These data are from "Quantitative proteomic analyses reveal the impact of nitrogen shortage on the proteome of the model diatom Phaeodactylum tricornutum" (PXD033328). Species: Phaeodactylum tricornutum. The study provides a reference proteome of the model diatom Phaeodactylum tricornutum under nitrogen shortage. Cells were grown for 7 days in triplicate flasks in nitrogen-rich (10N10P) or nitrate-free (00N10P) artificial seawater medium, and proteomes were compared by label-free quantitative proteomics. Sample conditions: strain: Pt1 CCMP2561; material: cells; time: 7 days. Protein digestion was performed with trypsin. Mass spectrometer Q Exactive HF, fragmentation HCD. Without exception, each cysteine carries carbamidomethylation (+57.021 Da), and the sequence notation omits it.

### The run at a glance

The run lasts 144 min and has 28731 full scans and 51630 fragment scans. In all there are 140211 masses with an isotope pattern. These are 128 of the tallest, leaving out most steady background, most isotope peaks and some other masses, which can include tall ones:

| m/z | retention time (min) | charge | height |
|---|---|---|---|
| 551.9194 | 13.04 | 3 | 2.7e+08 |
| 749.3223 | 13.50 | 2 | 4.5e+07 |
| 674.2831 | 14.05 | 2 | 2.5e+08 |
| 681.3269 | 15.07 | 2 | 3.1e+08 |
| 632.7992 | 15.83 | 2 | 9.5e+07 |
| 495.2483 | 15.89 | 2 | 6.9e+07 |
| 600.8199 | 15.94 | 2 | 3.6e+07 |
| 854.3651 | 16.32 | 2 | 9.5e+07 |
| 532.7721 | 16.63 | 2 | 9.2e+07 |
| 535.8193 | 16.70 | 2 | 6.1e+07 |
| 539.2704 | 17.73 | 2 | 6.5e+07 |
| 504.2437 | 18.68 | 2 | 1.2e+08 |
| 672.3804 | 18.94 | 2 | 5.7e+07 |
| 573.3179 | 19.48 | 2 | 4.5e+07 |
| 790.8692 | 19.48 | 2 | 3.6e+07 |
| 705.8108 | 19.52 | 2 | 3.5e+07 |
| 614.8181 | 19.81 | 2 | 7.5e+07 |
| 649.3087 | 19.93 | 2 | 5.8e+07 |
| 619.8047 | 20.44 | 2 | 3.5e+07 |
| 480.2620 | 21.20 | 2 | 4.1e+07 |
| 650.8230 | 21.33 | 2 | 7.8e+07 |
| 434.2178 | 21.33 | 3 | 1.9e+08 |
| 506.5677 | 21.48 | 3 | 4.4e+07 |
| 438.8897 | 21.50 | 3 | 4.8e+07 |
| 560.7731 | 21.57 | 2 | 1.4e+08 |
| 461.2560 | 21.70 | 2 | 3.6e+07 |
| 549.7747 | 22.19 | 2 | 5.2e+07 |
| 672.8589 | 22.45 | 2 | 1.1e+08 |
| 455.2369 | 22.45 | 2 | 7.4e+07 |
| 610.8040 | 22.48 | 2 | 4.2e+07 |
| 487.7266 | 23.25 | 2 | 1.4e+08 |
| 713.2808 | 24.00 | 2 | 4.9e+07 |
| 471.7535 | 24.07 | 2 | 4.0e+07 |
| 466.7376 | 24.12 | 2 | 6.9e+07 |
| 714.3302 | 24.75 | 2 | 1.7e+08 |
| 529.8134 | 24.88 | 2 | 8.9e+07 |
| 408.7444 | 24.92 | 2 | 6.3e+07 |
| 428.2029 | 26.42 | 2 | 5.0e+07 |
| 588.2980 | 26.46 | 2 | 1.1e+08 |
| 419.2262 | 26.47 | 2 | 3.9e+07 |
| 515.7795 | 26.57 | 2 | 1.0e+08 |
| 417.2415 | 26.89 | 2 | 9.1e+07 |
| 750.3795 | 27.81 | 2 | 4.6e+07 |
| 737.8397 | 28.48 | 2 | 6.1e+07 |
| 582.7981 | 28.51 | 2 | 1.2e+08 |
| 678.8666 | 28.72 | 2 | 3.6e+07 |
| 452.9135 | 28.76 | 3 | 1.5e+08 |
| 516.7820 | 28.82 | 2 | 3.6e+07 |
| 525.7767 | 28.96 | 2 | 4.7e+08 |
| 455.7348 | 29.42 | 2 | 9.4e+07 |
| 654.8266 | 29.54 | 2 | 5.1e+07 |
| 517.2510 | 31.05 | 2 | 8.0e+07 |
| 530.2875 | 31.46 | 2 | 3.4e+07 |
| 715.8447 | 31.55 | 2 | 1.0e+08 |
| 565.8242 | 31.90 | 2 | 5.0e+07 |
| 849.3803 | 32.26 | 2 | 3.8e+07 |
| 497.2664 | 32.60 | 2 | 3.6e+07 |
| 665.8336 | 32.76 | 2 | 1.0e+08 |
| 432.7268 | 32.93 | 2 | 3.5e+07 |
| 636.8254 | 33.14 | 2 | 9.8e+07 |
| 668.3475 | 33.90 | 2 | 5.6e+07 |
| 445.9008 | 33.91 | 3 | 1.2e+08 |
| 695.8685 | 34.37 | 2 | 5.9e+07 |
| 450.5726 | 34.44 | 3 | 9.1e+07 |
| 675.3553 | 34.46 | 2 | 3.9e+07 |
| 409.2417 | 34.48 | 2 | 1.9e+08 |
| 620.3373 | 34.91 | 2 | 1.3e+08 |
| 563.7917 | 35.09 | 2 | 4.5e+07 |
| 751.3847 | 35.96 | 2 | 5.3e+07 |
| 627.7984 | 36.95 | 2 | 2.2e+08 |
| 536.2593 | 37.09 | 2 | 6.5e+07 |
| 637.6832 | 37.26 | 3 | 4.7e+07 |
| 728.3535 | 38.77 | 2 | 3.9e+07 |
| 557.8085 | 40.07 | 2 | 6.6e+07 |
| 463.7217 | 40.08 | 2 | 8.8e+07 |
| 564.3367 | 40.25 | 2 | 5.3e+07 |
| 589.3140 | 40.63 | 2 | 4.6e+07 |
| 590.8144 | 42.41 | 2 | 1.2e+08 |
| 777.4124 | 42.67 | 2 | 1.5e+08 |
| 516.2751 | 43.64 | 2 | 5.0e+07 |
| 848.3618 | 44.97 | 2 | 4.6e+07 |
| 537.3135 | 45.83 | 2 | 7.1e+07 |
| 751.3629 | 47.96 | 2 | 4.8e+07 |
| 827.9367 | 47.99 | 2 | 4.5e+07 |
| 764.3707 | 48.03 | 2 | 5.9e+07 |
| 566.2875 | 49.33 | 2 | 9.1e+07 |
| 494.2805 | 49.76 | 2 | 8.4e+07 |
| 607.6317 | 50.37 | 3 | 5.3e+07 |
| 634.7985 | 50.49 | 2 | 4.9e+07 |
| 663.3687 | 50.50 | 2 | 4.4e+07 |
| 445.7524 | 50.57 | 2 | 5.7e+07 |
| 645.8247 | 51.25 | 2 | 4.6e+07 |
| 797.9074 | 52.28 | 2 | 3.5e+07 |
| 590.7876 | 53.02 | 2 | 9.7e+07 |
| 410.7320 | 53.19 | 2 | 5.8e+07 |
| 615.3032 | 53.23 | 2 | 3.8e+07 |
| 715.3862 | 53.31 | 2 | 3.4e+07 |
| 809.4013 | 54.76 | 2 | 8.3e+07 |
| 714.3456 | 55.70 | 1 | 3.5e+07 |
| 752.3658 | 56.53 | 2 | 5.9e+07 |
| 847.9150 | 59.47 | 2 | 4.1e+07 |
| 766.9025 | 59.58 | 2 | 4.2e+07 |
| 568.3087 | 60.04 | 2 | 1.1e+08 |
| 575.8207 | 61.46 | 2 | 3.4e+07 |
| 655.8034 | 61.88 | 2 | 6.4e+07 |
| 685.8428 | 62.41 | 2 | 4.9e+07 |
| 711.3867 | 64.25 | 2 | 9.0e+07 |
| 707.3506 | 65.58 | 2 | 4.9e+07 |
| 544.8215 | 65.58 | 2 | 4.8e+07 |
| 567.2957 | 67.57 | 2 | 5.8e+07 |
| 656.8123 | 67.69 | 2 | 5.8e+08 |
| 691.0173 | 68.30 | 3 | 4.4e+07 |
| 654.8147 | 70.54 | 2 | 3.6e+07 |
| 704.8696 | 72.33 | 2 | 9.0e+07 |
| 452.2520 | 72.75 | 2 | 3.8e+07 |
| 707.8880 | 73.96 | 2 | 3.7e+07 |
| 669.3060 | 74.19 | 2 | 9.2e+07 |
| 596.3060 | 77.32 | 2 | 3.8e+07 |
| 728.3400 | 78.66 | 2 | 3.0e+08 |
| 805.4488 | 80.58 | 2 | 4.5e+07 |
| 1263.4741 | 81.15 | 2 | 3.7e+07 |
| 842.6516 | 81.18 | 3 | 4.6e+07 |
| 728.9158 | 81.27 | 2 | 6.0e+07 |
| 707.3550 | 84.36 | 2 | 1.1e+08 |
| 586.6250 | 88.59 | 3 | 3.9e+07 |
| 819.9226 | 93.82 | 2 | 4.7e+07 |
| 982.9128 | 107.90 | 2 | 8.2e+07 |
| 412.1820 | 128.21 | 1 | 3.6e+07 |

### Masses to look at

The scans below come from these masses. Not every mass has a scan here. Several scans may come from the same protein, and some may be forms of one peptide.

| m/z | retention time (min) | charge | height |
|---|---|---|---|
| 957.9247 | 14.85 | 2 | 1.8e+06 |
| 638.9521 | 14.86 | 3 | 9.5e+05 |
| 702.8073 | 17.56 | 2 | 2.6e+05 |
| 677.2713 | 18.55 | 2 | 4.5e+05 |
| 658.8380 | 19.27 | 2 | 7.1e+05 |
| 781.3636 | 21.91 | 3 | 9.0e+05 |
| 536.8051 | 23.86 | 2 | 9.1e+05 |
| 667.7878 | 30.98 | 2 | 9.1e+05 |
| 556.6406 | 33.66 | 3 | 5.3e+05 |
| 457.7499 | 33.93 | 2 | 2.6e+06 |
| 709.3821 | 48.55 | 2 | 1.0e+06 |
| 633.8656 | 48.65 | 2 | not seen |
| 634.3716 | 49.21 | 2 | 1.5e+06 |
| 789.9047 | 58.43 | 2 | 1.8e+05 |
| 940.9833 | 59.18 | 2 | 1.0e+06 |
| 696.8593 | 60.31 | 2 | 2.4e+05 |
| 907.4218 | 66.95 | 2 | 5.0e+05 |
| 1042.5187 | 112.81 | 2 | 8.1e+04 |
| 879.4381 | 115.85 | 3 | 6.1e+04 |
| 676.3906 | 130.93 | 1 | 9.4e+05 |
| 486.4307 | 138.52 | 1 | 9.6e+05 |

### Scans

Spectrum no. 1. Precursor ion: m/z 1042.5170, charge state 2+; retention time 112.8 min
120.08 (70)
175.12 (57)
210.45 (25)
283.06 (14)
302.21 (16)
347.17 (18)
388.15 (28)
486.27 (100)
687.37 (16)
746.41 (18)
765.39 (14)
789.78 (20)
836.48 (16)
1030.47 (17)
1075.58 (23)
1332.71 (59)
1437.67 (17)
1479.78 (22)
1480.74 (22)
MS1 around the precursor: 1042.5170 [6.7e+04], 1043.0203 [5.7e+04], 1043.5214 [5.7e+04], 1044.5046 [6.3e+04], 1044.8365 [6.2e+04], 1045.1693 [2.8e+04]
Fragment annotation: -
Candidate: unidentified

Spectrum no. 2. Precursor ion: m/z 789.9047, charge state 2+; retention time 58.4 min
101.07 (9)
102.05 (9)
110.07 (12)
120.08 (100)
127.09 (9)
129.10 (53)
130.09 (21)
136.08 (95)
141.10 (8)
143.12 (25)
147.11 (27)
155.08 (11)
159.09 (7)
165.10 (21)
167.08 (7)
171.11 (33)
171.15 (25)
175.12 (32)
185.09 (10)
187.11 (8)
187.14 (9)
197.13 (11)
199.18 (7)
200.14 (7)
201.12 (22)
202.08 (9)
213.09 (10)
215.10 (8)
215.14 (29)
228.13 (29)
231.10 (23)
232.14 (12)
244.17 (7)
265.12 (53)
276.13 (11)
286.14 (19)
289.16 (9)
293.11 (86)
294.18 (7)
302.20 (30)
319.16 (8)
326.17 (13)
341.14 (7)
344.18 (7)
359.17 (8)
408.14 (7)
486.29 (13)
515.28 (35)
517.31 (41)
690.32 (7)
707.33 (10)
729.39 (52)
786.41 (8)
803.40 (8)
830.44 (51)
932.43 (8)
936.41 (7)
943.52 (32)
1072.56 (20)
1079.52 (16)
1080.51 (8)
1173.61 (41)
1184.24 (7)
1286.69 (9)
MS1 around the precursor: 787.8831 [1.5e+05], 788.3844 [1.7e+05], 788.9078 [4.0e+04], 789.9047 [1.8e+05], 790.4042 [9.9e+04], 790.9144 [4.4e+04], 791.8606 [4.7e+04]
Fragment annotation: 175.12 y1; 517.31 y4; 729.39 y6; 830.44 y7; 943.52 y8; 1072.56 y9; 1173.61 y10; 1286.69 y11; 293.11 b2; 265.12 a2; 101.07 imm. Q; 102.05 imm. E; 136.08 imm. Y
Candidate: YEITEITPDTQIR [very high]
Source protein: Band 7 domain-containing protein (PTTT1_LOCUS1349, A0A8J9SD25)

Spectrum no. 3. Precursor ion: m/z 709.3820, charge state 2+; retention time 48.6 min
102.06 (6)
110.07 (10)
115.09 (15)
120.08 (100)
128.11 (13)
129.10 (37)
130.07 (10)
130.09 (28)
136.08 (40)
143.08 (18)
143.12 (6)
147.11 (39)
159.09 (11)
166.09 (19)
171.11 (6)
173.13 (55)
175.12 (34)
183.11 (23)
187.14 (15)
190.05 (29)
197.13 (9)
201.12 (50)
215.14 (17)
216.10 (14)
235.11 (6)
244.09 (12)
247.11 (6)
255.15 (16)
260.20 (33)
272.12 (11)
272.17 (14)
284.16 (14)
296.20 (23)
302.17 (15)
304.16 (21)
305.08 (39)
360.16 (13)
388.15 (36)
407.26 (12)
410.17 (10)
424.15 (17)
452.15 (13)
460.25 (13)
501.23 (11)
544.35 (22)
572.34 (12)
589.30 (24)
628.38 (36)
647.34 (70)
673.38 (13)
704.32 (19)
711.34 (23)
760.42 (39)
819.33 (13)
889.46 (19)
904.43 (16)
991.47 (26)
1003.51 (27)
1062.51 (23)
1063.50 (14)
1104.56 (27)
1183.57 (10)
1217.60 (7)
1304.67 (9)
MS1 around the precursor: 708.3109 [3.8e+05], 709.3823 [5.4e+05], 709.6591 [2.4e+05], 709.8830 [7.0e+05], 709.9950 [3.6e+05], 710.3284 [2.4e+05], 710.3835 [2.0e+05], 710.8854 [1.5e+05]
Fragment annotation: 147.11 y1; 260.20 y2; 544.35 y5; 673.38 y6; 760.42 y7; 889.46 y8; 1003.51 y9; 1104.56 y10; 1304.67 y12; 201.12 b2; 129.10 y1-H2O; 130.09 y1-NH3; 183.11 b2-H2O; 296.20 b3-H2O; 173.13 a2; 284.16 int. SLT-H2O; 302.17 int. SLT; 388.15 int. SEGN; 102.06 imm. E
Candidate: ISLTNESEGNLIK [very high]
Source protein: Band 7 domain-containing protein (PTTT1_LOCUS1349, A0A8J9SD25)

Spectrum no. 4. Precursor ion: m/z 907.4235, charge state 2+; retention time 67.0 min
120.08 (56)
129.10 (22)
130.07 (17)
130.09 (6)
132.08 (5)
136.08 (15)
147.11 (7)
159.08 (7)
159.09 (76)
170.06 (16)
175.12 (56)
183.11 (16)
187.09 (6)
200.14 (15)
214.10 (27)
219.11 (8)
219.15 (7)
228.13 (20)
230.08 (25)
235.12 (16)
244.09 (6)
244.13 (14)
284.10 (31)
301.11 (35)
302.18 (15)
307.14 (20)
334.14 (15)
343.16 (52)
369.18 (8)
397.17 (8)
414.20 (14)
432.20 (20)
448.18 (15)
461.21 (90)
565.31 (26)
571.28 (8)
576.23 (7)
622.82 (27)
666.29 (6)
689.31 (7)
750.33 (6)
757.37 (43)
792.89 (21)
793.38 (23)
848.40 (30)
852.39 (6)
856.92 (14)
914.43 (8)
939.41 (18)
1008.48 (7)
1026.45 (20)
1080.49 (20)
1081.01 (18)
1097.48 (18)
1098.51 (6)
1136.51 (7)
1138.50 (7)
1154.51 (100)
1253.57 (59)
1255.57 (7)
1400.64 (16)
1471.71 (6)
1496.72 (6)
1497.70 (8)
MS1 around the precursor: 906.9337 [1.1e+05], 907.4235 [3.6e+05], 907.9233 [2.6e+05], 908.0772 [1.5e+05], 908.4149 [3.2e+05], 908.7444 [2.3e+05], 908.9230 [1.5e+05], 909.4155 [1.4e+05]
Fragment annotation: 175.12 y1; 461.21 y4; 576.23 y5; 689.31 y6; 852.39 y7; 939.41 y8; 1026.45 y9; 1097.48 y10; 1154.51 y11; 1253.57 y12; 1400.64 y13; 228.13 b2; 343.16 b3; 414.20 b4; 1136.51 y11-H2O; 397.17 b4-NH3; 200.14 a2; 159.08 int. AS; 219.11 int. AF; 230.08 int. ND; 301.11 int. NDA; 334.14 int. DAF; 448.18 int. NDAF; 120.08 imm. F; 136.08 imm. Y
Candidate: LNDAFVGASSYLDGNDR [very high]
Source protein: Uncharacterized protein (PHATRDRAFT_32219, B7FQJ5)

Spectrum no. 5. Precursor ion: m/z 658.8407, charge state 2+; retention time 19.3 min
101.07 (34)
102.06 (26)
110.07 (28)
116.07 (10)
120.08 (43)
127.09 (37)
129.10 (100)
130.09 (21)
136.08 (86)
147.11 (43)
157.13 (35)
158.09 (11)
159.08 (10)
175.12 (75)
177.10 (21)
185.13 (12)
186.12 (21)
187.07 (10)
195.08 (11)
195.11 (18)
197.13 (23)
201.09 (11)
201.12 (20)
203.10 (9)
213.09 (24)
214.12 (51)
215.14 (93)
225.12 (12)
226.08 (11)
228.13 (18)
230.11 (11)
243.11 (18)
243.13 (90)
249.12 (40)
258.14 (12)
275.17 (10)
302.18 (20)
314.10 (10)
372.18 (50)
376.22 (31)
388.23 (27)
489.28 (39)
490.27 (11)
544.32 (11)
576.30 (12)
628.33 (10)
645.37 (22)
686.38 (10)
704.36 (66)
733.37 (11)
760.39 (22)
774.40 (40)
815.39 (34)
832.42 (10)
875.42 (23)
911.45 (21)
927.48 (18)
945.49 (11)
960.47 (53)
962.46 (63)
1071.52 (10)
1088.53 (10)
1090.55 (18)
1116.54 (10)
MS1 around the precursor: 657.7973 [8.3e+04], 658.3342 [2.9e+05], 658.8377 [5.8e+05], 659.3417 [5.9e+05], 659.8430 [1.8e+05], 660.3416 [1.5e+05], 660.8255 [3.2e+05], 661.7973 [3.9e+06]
Fragment annotation: 147.11 y1; 275.17 y2; 376.22 y3; 576.30 y5; 704.36 y7; 832.42 y8; 945.49 y9; 243.13 b2; 372.18 b3; 129.10 y1-H2O; 130.09 y1-NH3; 258.14 y2-NH3; 815.39 y8-NH3; 927.48 y9-H2O; 225.12 b2-H2O; 215.14 a2; 101.07 imm. Q; 102.06 imm. E
Candidate: LEELQGAAETQK [very high]
Source protein: BZIP transcription factor (ptbZIP13, F8WL61)

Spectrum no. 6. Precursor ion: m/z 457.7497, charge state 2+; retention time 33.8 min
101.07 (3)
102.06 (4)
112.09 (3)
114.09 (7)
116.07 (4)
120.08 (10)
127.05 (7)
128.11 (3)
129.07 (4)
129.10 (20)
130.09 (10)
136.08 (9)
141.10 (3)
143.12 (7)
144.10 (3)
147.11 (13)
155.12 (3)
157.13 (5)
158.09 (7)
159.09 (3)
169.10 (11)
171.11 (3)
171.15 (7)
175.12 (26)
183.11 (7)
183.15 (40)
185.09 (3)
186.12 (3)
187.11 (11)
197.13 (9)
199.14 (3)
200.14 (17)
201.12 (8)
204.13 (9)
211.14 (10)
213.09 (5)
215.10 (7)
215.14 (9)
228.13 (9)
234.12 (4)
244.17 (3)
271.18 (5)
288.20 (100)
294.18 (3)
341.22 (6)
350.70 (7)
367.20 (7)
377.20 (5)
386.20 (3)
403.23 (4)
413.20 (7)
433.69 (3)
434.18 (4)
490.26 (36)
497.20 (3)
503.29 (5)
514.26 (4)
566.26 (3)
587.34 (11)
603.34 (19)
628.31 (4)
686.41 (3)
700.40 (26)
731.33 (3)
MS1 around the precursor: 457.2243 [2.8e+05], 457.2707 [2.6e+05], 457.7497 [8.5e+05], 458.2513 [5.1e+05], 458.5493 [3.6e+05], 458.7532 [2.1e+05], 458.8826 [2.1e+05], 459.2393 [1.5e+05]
Fragment annotation: 175.12 y1; 288.20 y2; 403.23 y3; 490.26 y4; 603.34 y5; 700.40 y6; 350.70 y6 2+; 215.10 b2; 158.09 y1-NH3; 271.18 y2-NH3; 386.20 y3-NH3; 187.11 a2; 183.11 int. IS-H2O; 183.15 int. PI-CO; 185.09 int. DP-CO; 201.12 int. IS; 211.14 int. PI; 213.09 int. DP; 413.20 int. DPIS; 112.09 imm. R-NH3
Candidate: VDPISDIR [very high]
Source protein: Uncharacterized protein (PHATRDRAFT_48661, B7G814)

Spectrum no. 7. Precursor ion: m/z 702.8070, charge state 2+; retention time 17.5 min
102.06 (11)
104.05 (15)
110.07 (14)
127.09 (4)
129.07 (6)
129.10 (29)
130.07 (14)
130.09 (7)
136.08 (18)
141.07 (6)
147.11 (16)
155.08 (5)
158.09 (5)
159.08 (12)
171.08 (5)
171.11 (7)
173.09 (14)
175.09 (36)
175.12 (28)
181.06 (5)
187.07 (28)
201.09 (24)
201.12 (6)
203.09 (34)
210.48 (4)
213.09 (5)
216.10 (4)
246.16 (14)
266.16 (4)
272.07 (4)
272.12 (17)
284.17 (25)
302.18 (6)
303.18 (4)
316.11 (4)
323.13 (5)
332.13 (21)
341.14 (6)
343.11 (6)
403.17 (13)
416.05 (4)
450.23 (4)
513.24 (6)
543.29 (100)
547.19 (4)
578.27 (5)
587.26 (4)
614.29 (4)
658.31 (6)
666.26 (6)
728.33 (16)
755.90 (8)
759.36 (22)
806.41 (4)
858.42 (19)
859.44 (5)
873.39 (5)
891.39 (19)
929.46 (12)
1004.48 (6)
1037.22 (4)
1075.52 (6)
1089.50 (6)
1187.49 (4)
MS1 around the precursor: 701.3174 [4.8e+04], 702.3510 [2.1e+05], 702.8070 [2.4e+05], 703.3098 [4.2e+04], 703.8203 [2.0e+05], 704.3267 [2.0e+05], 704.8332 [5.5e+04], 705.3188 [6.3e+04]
Fragment annotation: 175.12 y1; 246.16 y2; 543.29 y5; 658.31 y6; 759.36 y7; 858.42 y8; 929.46 y9; 1089.50 y10; 187.07 b2; 316.11 b3; 547.19 b5; 158.09 y1-NH3; 159.08 a2; 272.12 int. AEA; 102.06 imm. E
Candidate: GEECAVTDPAEAR [very high]
Source protein: BZIP transcription factor (ptbZIP13, F8WL61)

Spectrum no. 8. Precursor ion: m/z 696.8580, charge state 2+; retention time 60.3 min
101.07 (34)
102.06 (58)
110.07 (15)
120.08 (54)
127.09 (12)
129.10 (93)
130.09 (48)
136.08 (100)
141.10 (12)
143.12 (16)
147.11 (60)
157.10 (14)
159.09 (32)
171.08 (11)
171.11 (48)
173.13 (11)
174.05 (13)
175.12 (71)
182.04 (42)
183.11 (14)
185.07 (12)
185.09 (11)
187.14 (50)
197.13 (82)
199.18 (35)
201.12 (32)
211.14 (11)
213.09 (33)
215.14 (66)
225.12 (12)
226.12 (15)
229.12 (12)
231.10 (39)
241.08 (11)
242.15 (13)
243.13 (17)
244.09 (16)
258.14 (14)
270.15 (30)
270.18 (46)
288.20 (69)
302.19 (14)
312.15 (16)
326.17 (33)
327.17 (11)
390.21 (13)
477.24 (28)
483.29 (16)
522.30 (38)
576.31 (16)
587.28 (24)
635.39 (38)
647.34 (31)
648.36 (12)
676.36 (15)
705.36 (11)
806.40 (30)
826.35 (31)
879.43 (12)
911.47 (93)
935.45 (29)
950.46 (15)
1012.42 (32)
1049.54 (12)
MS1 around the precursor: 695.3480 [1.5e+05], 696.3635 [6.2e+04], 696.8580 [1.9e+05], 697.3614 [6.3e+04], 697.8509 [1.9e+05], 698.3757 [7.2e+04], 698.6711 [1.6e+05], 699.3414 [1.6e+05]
Fragment annotation: 147.11 y1; 390.21 y3; 477.24 y4; 576.31 y5; 705.36 y6; 806.40 y7; 935.45 y8; 215.14 b2; 129.10 y1-H2O; 130.09 y1-NH3; 197.13 b2-H2O; 326.17 b3-H2O; 187.14 a2; 102.06 imm. E; 159.09 imm. W
Candidate: ITELETEVSGWK with an M+1 precursor [very high]
Source protein: BZIP transcription factor (ptbZIP13, F8WL61)

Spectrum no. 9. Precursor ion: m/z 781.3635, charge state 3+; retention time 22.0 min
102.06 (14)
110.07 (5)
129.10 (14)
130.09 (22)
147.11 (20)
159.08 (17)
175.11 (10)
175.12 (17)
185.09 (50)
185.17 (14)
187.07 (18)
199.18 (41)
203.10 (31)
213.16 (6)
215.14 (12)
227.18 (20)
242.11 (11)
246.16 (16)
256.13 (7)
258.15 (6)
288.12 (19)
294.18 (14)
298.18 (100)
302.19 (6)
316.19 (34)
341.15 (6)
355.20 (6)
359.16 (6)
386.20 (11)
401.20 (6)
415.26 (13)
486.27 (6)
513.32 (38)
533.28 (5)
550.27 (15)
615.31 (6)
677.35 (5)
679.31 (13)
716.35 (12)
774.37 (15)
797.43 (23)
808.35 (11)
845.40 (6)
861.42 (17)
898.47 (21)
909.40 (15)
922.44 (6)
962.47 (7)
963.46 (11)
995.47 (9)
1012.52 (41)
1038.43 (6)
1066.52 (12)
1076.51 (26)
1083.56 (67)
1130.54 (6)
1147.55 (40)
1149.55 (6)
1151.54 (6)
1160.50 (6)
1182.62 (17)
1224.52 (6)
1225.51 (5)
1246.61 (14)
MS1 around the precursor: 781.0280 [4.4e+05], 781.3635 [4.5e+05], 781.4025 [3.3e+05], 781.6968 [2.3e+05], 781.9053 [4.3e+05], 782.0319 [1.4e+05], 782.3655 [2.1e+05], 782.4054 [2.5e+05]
Fragment annotation: 147.11 y1; 550.27 y4; 679.31 y5; 808.35 y6; 909.40 y7; 227.18 b2; 129.10 y1-H2O; 130.09 y1-NH3; 258.15 y2-NH3; 386.20 y3-NH3; 615.31 y5-CH4SO; 845.40 y7-CH4SO; 199.18 a2; 102.06 imm. E
Candidate: ILTGEATTGTATGEETEEM[Oxidation]QQK with an M+1 precursor [high]
Source protein: Band 7 domain-containing protein (PTTT1_LOCUS1349, A0A8J9SD25)

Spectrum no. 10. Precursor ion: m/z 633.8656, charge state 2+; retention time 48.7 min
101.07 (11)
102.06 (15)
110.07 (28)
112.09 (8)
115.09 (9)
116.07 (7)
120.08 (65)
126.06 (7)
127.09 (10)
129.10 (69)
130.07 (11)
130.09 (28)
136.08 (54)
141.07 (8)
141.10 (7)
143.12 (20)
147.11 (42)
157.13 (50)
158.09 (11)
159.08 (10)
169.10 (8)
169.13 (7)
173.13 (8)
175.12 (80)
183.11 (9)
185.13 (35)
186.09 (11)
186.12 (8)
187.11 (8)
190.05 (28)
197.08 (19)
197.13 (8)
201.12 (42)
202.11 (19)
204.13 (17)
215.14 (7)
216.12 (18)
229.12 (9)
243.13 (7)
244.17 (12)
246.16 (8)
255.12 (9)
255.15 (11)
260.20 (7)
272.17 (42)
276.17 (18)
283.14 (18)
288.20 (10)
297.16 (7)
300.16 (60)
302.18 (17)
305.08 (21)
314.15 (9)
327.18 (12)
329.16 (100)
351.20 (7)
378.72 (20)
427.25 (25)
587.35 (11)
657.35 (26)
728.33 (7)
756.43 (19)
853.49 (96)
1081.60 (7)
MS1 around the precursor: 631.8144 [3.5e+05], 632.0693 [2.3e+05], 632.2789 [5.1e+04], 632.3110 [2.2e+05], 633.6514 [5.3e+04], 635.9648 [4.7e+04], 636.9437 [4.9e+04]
Fragment annotation: 175.12 y1; 276.17 y2; 756.43 y7; 378.72 y7 2+; 853.49 y8; 427.25 y8 2+; 1081.60 y10; 185.13 b2; 300.16 b3; 158.09 y1-NH3; 157.13 a2; 297.16 int. PQA; 101.07 imm. Q; 112.09 imm. R-NH3
Candidate: AIDIPPQAAITR with an M+1 precursor [very high]
Source protein: Band 7 domain-containing protein (PTTT1_LOCUS1349, A0A8J9SD25)

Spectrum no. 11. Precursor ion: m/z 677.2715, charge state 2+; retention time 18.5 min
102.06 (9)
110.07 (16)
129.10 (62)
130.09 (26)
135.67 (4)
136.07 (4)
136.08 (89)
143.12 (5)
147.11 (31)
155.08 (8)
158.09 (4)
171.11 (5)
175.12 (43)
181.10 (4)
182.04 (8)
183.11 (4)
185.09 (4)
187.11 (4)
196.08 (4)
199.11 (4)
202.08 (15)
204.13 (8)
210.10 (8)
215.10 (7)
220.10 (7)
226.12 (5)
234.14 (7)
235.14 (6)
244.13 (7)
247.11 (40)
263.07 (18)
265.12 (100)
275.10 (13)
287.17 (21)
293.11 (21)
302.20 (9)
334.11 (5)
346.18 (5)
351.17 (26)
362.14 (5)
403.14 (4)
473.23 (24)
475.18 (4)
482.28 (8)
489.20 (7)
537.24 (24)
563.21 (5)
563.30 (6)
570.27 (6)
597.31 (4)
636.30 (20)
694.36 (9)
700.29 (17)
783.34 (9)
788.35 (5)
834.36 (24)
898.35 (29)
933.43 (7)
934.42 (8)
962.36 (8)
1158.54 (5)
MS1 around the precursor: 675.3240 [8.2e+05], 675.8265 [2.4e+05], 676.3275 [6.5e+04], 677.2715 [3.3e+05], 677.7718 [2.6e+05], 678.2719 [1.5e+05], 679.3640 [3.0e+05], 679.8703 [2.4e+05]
Fragment annotation: 147.11 y1; 204.13 y2; 351.17 y3; 537.24 y5; 700.29 y6; 962.36 y8; 293.11 b2; 129.10 y1-H2O; 130.09 y1-NH3; 187.11 y2-NH3; 287.17 y3-CH4SO; 473.23 y5-CH4SO; 636.30 y6-CH4SO; 275.10 b2-H2O; 489.20 b4-H2O; 102.06 a1; 265.12 a2; 215.10 int. VD; 263.07 int. DM[Oxidation]; 334.11 int. GEM[Oxidation]; 362.14 int. VDM[Oxidation]; 136.08 imm. Y
Candidate: EYVDM[Oxidation]YGEM[Oxidation]GK [very high]
Source protein: Band 7 domain-containing protein (PTTT1_LOCUS1349, A0A8J9SD25)

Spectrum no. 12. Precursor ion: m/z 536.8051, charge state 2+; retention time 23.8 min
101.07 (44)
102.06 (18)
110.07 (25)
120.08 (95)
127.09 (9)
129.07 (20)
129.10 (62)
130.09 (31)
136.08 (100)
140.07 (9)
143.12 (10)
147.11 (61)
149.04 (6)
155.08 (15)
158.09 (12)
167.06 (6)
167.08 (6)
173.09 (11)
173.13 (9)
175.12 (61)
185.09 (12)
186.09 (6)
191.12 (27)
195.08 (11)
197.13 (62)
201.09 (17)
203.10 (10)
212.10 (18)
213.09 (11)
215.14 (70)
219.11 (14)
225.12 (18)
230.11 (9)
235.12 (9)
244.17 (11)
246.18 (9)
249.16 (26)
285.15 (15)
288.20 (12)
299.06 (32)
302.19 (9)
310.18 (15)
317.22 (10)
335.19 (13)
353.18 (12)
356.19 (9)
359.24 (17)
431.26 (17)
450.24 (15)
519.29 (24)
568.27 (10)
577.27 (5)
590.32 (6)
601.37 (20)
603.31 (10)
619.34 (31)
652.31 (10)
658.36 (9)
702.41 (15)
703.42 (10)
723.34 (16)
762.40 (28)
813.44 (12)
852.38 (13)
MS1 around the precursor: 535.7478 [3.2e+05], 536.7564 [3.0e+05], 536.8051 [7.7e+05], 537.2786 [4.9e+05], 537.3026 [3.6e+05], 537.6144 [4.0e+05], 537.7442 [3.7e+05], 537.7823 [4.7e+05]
Fragment annotation: 147.11 y1; 246.18 y2; 317.22 y3; 431.26 y4; 601.37 y6; 702.41 y7; 129.10 y1-H2O; 130.09 y1-NH3; 813.44 y8-NH3; 225.12 b2-H2O; 353.18 b3-H2O; 102.06 a1; 215.14 a2; 285.15 int. GIN; 356.19 int. GINA; 101.07 imm. Q
Candidate: EIQTGINAVK [very high]
Source protein: Uncharacterized protein (PTTT1_LOCUS17004, A0A8J9T127)

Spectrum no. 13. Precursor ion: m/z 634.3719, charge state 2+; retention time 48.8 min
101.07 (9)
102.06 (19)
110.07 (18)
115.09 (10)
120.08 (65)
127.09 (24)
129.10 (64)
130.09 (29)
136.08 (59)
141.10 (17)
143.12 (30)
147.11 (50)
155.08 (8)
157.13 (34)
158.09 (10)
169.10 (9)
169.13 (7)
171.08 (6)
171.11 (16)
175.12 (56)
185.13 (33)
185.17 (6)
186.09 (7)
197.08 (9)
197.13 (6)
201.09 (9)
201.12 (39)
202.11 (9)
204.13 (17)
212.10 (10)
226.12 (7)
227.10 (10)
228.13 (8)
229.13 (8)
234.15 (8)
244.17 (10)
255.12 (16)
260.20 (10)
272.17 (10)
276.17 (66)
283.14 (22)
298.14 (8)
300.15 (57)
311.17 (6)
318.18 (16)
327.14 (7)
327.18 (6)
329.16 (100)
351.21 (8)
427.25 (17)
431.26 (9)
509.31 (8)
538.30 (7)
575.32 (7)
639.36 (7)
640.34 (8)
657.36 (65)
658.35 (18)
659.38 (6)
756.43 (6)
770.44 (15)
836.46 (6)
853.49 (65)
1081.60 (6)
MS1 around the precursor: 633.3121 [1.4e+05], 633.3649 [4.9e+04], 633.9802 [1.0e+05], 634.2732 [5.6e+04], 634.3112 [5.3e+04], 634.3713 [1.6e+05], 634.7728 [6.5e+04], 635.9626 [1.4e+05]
Fragment annotation: 175.12 y1; 276.17 y2; 659.38 y6; 756.43 y7; 853.49 y8; 427.25 y8 2+; 1081.60 y10; 185.13 b2; 300.15 b3; 158.09 y1-NH3; 836.46 y8-NH3; 157.13 a2; 101.07 imm. Q
Candidate: AIDIPPQAAITR with an M+2 precursor [high]
Source protein: Band 7 domain-containing protein (PTTT1_LOCUS1349, A0A8J9SD25)

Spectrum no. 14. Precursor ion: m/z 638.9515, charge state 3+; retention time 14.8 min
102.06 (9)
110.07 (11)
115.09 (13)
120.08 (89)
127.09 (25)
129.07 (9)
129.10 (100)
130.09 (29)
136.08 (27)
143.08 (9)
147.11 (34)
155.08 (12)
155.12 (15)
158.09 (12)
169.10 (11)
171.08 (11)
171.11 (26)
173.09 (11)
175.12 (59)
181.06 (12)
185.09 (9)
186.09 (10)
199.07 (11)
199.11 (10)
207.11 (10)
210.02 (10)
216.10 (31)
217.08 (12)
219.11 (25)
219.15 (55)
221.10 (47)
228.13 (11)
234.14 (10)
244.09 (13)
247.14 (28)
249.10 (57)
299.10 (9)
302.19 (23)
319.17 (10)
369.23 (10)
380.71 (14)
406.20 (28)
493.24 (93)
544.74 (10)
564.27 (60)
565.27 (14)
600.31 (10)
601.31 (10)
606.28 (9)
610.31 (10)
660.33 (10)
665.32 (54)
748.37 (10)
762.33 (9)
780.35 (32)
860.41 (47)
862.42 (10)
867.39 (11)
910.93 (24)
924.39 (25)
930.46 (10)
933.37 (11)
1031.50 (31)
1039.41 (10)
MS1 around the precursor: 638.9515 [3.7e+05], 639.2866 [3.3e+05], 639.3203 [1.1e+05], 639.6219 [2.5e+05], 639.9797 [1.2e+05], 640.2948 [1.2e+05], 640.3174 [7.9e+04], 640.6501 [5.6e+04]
Fragment annotation: 175.12 y1; 319.17 y3; 406.20 y4; 493.24 y5; 564.27 y6; 665.32 y7; 780.35 y8; 867.39 y9; 924.39 y10; 247.14 b2; 606.28 b6; 158.09 y1-NH3; 762.33 y8-H2O; 219.15 a2; 115.09 int. AA-CO; 129.07 int. AG; 143.08 int. AA; 155.08 int. TA-H2O; 173.09 int. TA; 186.09 int. NA; 199.07 int. DT-H2O; 217.08 int. DT; 244.09 int. AGD; 120.08 imm. F
Candidate: FVSSNAAAAGDGSDTASSSGR [very high]
Source protein: Uncharacterized protein (PHATRDRAFT_48661, B7G814)

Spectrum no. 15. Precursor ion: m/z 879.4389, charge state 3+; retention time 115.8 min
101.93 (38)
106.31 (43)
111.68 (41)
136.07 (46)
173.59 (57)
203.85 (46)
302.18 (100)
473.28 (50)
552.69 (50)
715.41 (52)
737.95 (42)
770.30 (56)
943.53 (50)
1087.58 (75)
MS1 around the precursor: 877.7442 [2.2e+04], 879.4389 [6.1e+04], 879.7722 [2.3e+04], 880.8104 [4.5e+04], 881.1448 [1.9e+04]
Fragment annotation: 473.28 y4; 715.41 y6; 943.53 y8; 1087.58 y10; 136.07 imm. Y
Candidate: ESVFDIINANAGGPYGSEVLEGIQR with an M+1 precursor [low]
Source protein: Uncharacterized protein (PTTT1_LOCUS17004, A0A8J9T127), if the peptide is right

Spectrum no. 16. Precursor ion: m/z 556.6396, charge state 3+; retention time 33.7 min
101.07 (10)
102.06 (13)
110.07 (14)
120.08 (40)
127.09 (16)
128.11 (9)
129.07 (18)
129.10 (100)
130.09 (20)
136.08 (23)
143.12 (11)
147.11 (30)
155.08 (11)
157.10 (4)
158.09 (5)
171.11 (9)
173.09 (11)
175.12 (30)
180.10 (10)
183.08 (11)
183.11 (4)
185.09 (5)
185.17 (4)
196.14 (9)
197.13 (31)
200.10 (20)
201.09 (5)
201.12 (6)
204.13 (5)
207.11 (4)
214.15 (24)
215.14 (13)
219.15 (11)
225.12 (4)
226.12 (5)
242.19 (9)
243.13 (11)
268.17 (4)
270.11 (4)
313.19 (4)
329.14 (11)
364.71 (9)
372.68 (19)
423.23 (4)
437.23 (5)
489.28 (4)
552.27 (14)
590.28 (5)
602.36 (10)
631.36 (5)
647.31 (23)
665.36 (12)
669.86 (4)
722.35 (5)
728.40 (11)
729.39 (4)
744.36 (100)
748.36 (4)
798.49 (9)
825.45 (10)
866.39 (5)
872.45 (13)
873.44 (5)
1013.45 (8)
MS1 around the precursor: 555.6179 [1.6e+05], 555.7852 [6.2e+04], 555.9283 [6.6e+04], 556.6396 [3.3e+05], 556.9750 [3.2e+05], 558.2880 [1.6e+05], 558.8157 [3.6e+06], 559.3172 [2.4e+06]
Fragment annotation: 175.12 y1; 590.28 y6; 647.31 y7; 744.36 y8; 372.68 y8 2+; 872.45 y9; 313.19 b3; 158.09 y1-NH3; 669.86 y13-NH3 2+; 225.12 b2-NH3; 423.23 b4-H2O; 552.27 b5-H2O; 665.36 b6-H2O; 101.07 a1; 214.15 a2; 329.14 int. AQE; 102.06 imm. E
Candidate: QIAQELLKPGGSEAAR [high]
Source protein: Band 7 domain-containing protein (PTTT1_LOCUS1349, A0A8J9SD25)

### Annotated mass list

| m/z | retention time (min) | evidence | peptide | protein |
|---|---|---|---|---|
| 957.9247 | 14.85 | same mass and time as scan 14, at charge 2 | FVSSNAAAAGDGSDTASSSGR | Uncharacterized protein (B7G814) |
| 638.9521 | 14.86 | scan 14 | FVSSNAAAAGDGSDTASSSGR | Uncharacterized protein (B7G814) |
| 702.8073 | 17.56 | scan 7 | GEECAVTDPAEAR | ptbZIP13 |
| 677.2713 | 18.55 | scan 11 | EYVDM[Oxidation]YGEM[Oxidation]GK | Band 7 domain-containing protein (A0A8J9SD25) |
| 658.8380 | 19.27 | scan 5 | LEELQGAAETQK | ptbZIP13 |
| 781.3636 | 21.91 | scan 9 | ILTGEATTGTATGEETEEM[Oxidation]QQK with an M+1 precursor | Band 7 domain-containing protein (A0A8J9SD25) |
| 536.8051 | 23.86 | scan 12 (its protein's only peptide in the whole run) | EIQTGINAVK | Uncharacterized protein (A0A8J9T127) (rests on one peptide) |
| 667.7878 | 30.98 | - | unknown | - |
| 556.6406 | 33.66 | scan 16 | QIAQELLKPGGSEAAR | Band 7 domain-containing protein (A0A8J9SD25) |
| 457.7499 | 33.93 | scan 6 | VDPISDIR | Uncharacterized protein (B7G814) |
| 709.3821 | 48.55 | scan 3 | ISLTNESEGNLIK | Band 7 domain-containing protein (A0A8J9SD25) |
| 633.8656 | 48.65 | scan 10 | AIDIPPQAAITR with an M+1 precursor | Band 7 domain-containing protein (A0A8J9SD25) |
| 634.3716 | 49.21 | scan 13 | AIDIPPQAAITR with an M+2 precursor | Band 7 domain-containing protein (A0A8J9SD25) |
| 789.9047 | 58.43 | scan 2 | YEITEITPDTQIR | Band 7 domain-containing protein (A0A8J9SD25) |
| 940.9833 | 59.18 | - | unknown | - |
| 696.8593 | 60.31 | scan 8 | ITELETEVSGWK with an M+1 precursor | ptbZIP13 |
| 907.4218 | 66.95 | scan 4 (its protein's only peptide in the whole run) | LNDAFVGASSYLDGNDR | Uncharacterized protein (B7FQJ5) (rests on one peptide) |
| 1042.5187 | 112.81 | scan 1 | unknown | - |
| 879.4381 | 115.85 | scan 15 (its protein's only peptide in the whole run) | ESVFDIINANAGGPYGSEVLEGIQR with an M+1 precursor (uncertain) | Uncharacterized protein (A0A8J9T127), if the peptide is right (rests on one peptide) |
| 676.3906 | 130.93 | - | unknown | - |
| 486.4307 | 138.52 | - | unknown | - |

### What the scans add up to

- Scans 2, 3, 9, 10, 11, 13 and 16: 6 peptides of Band 7 domain-containing protein (PTTT1_LOCUS1349, A0A8J9SD25). These scans cover residues 102-113, 194-206, 242-254, 290-305, 311-321 and 361-382 of its 385 residues.
- Scans 5, 7 and 8: 3 peptides of BZIP transcription factor (ptbZIP13, F8WL61). These scans cover residues 2-14, 121-132 and 142-153 of its 165 residues.
- Scans 6 and 14: 2 peptides of Uncharacterized protein (PHATRDRAFT_48661, B7G814). These scans cover residues 56-76 and 292-299 of its 340 residues.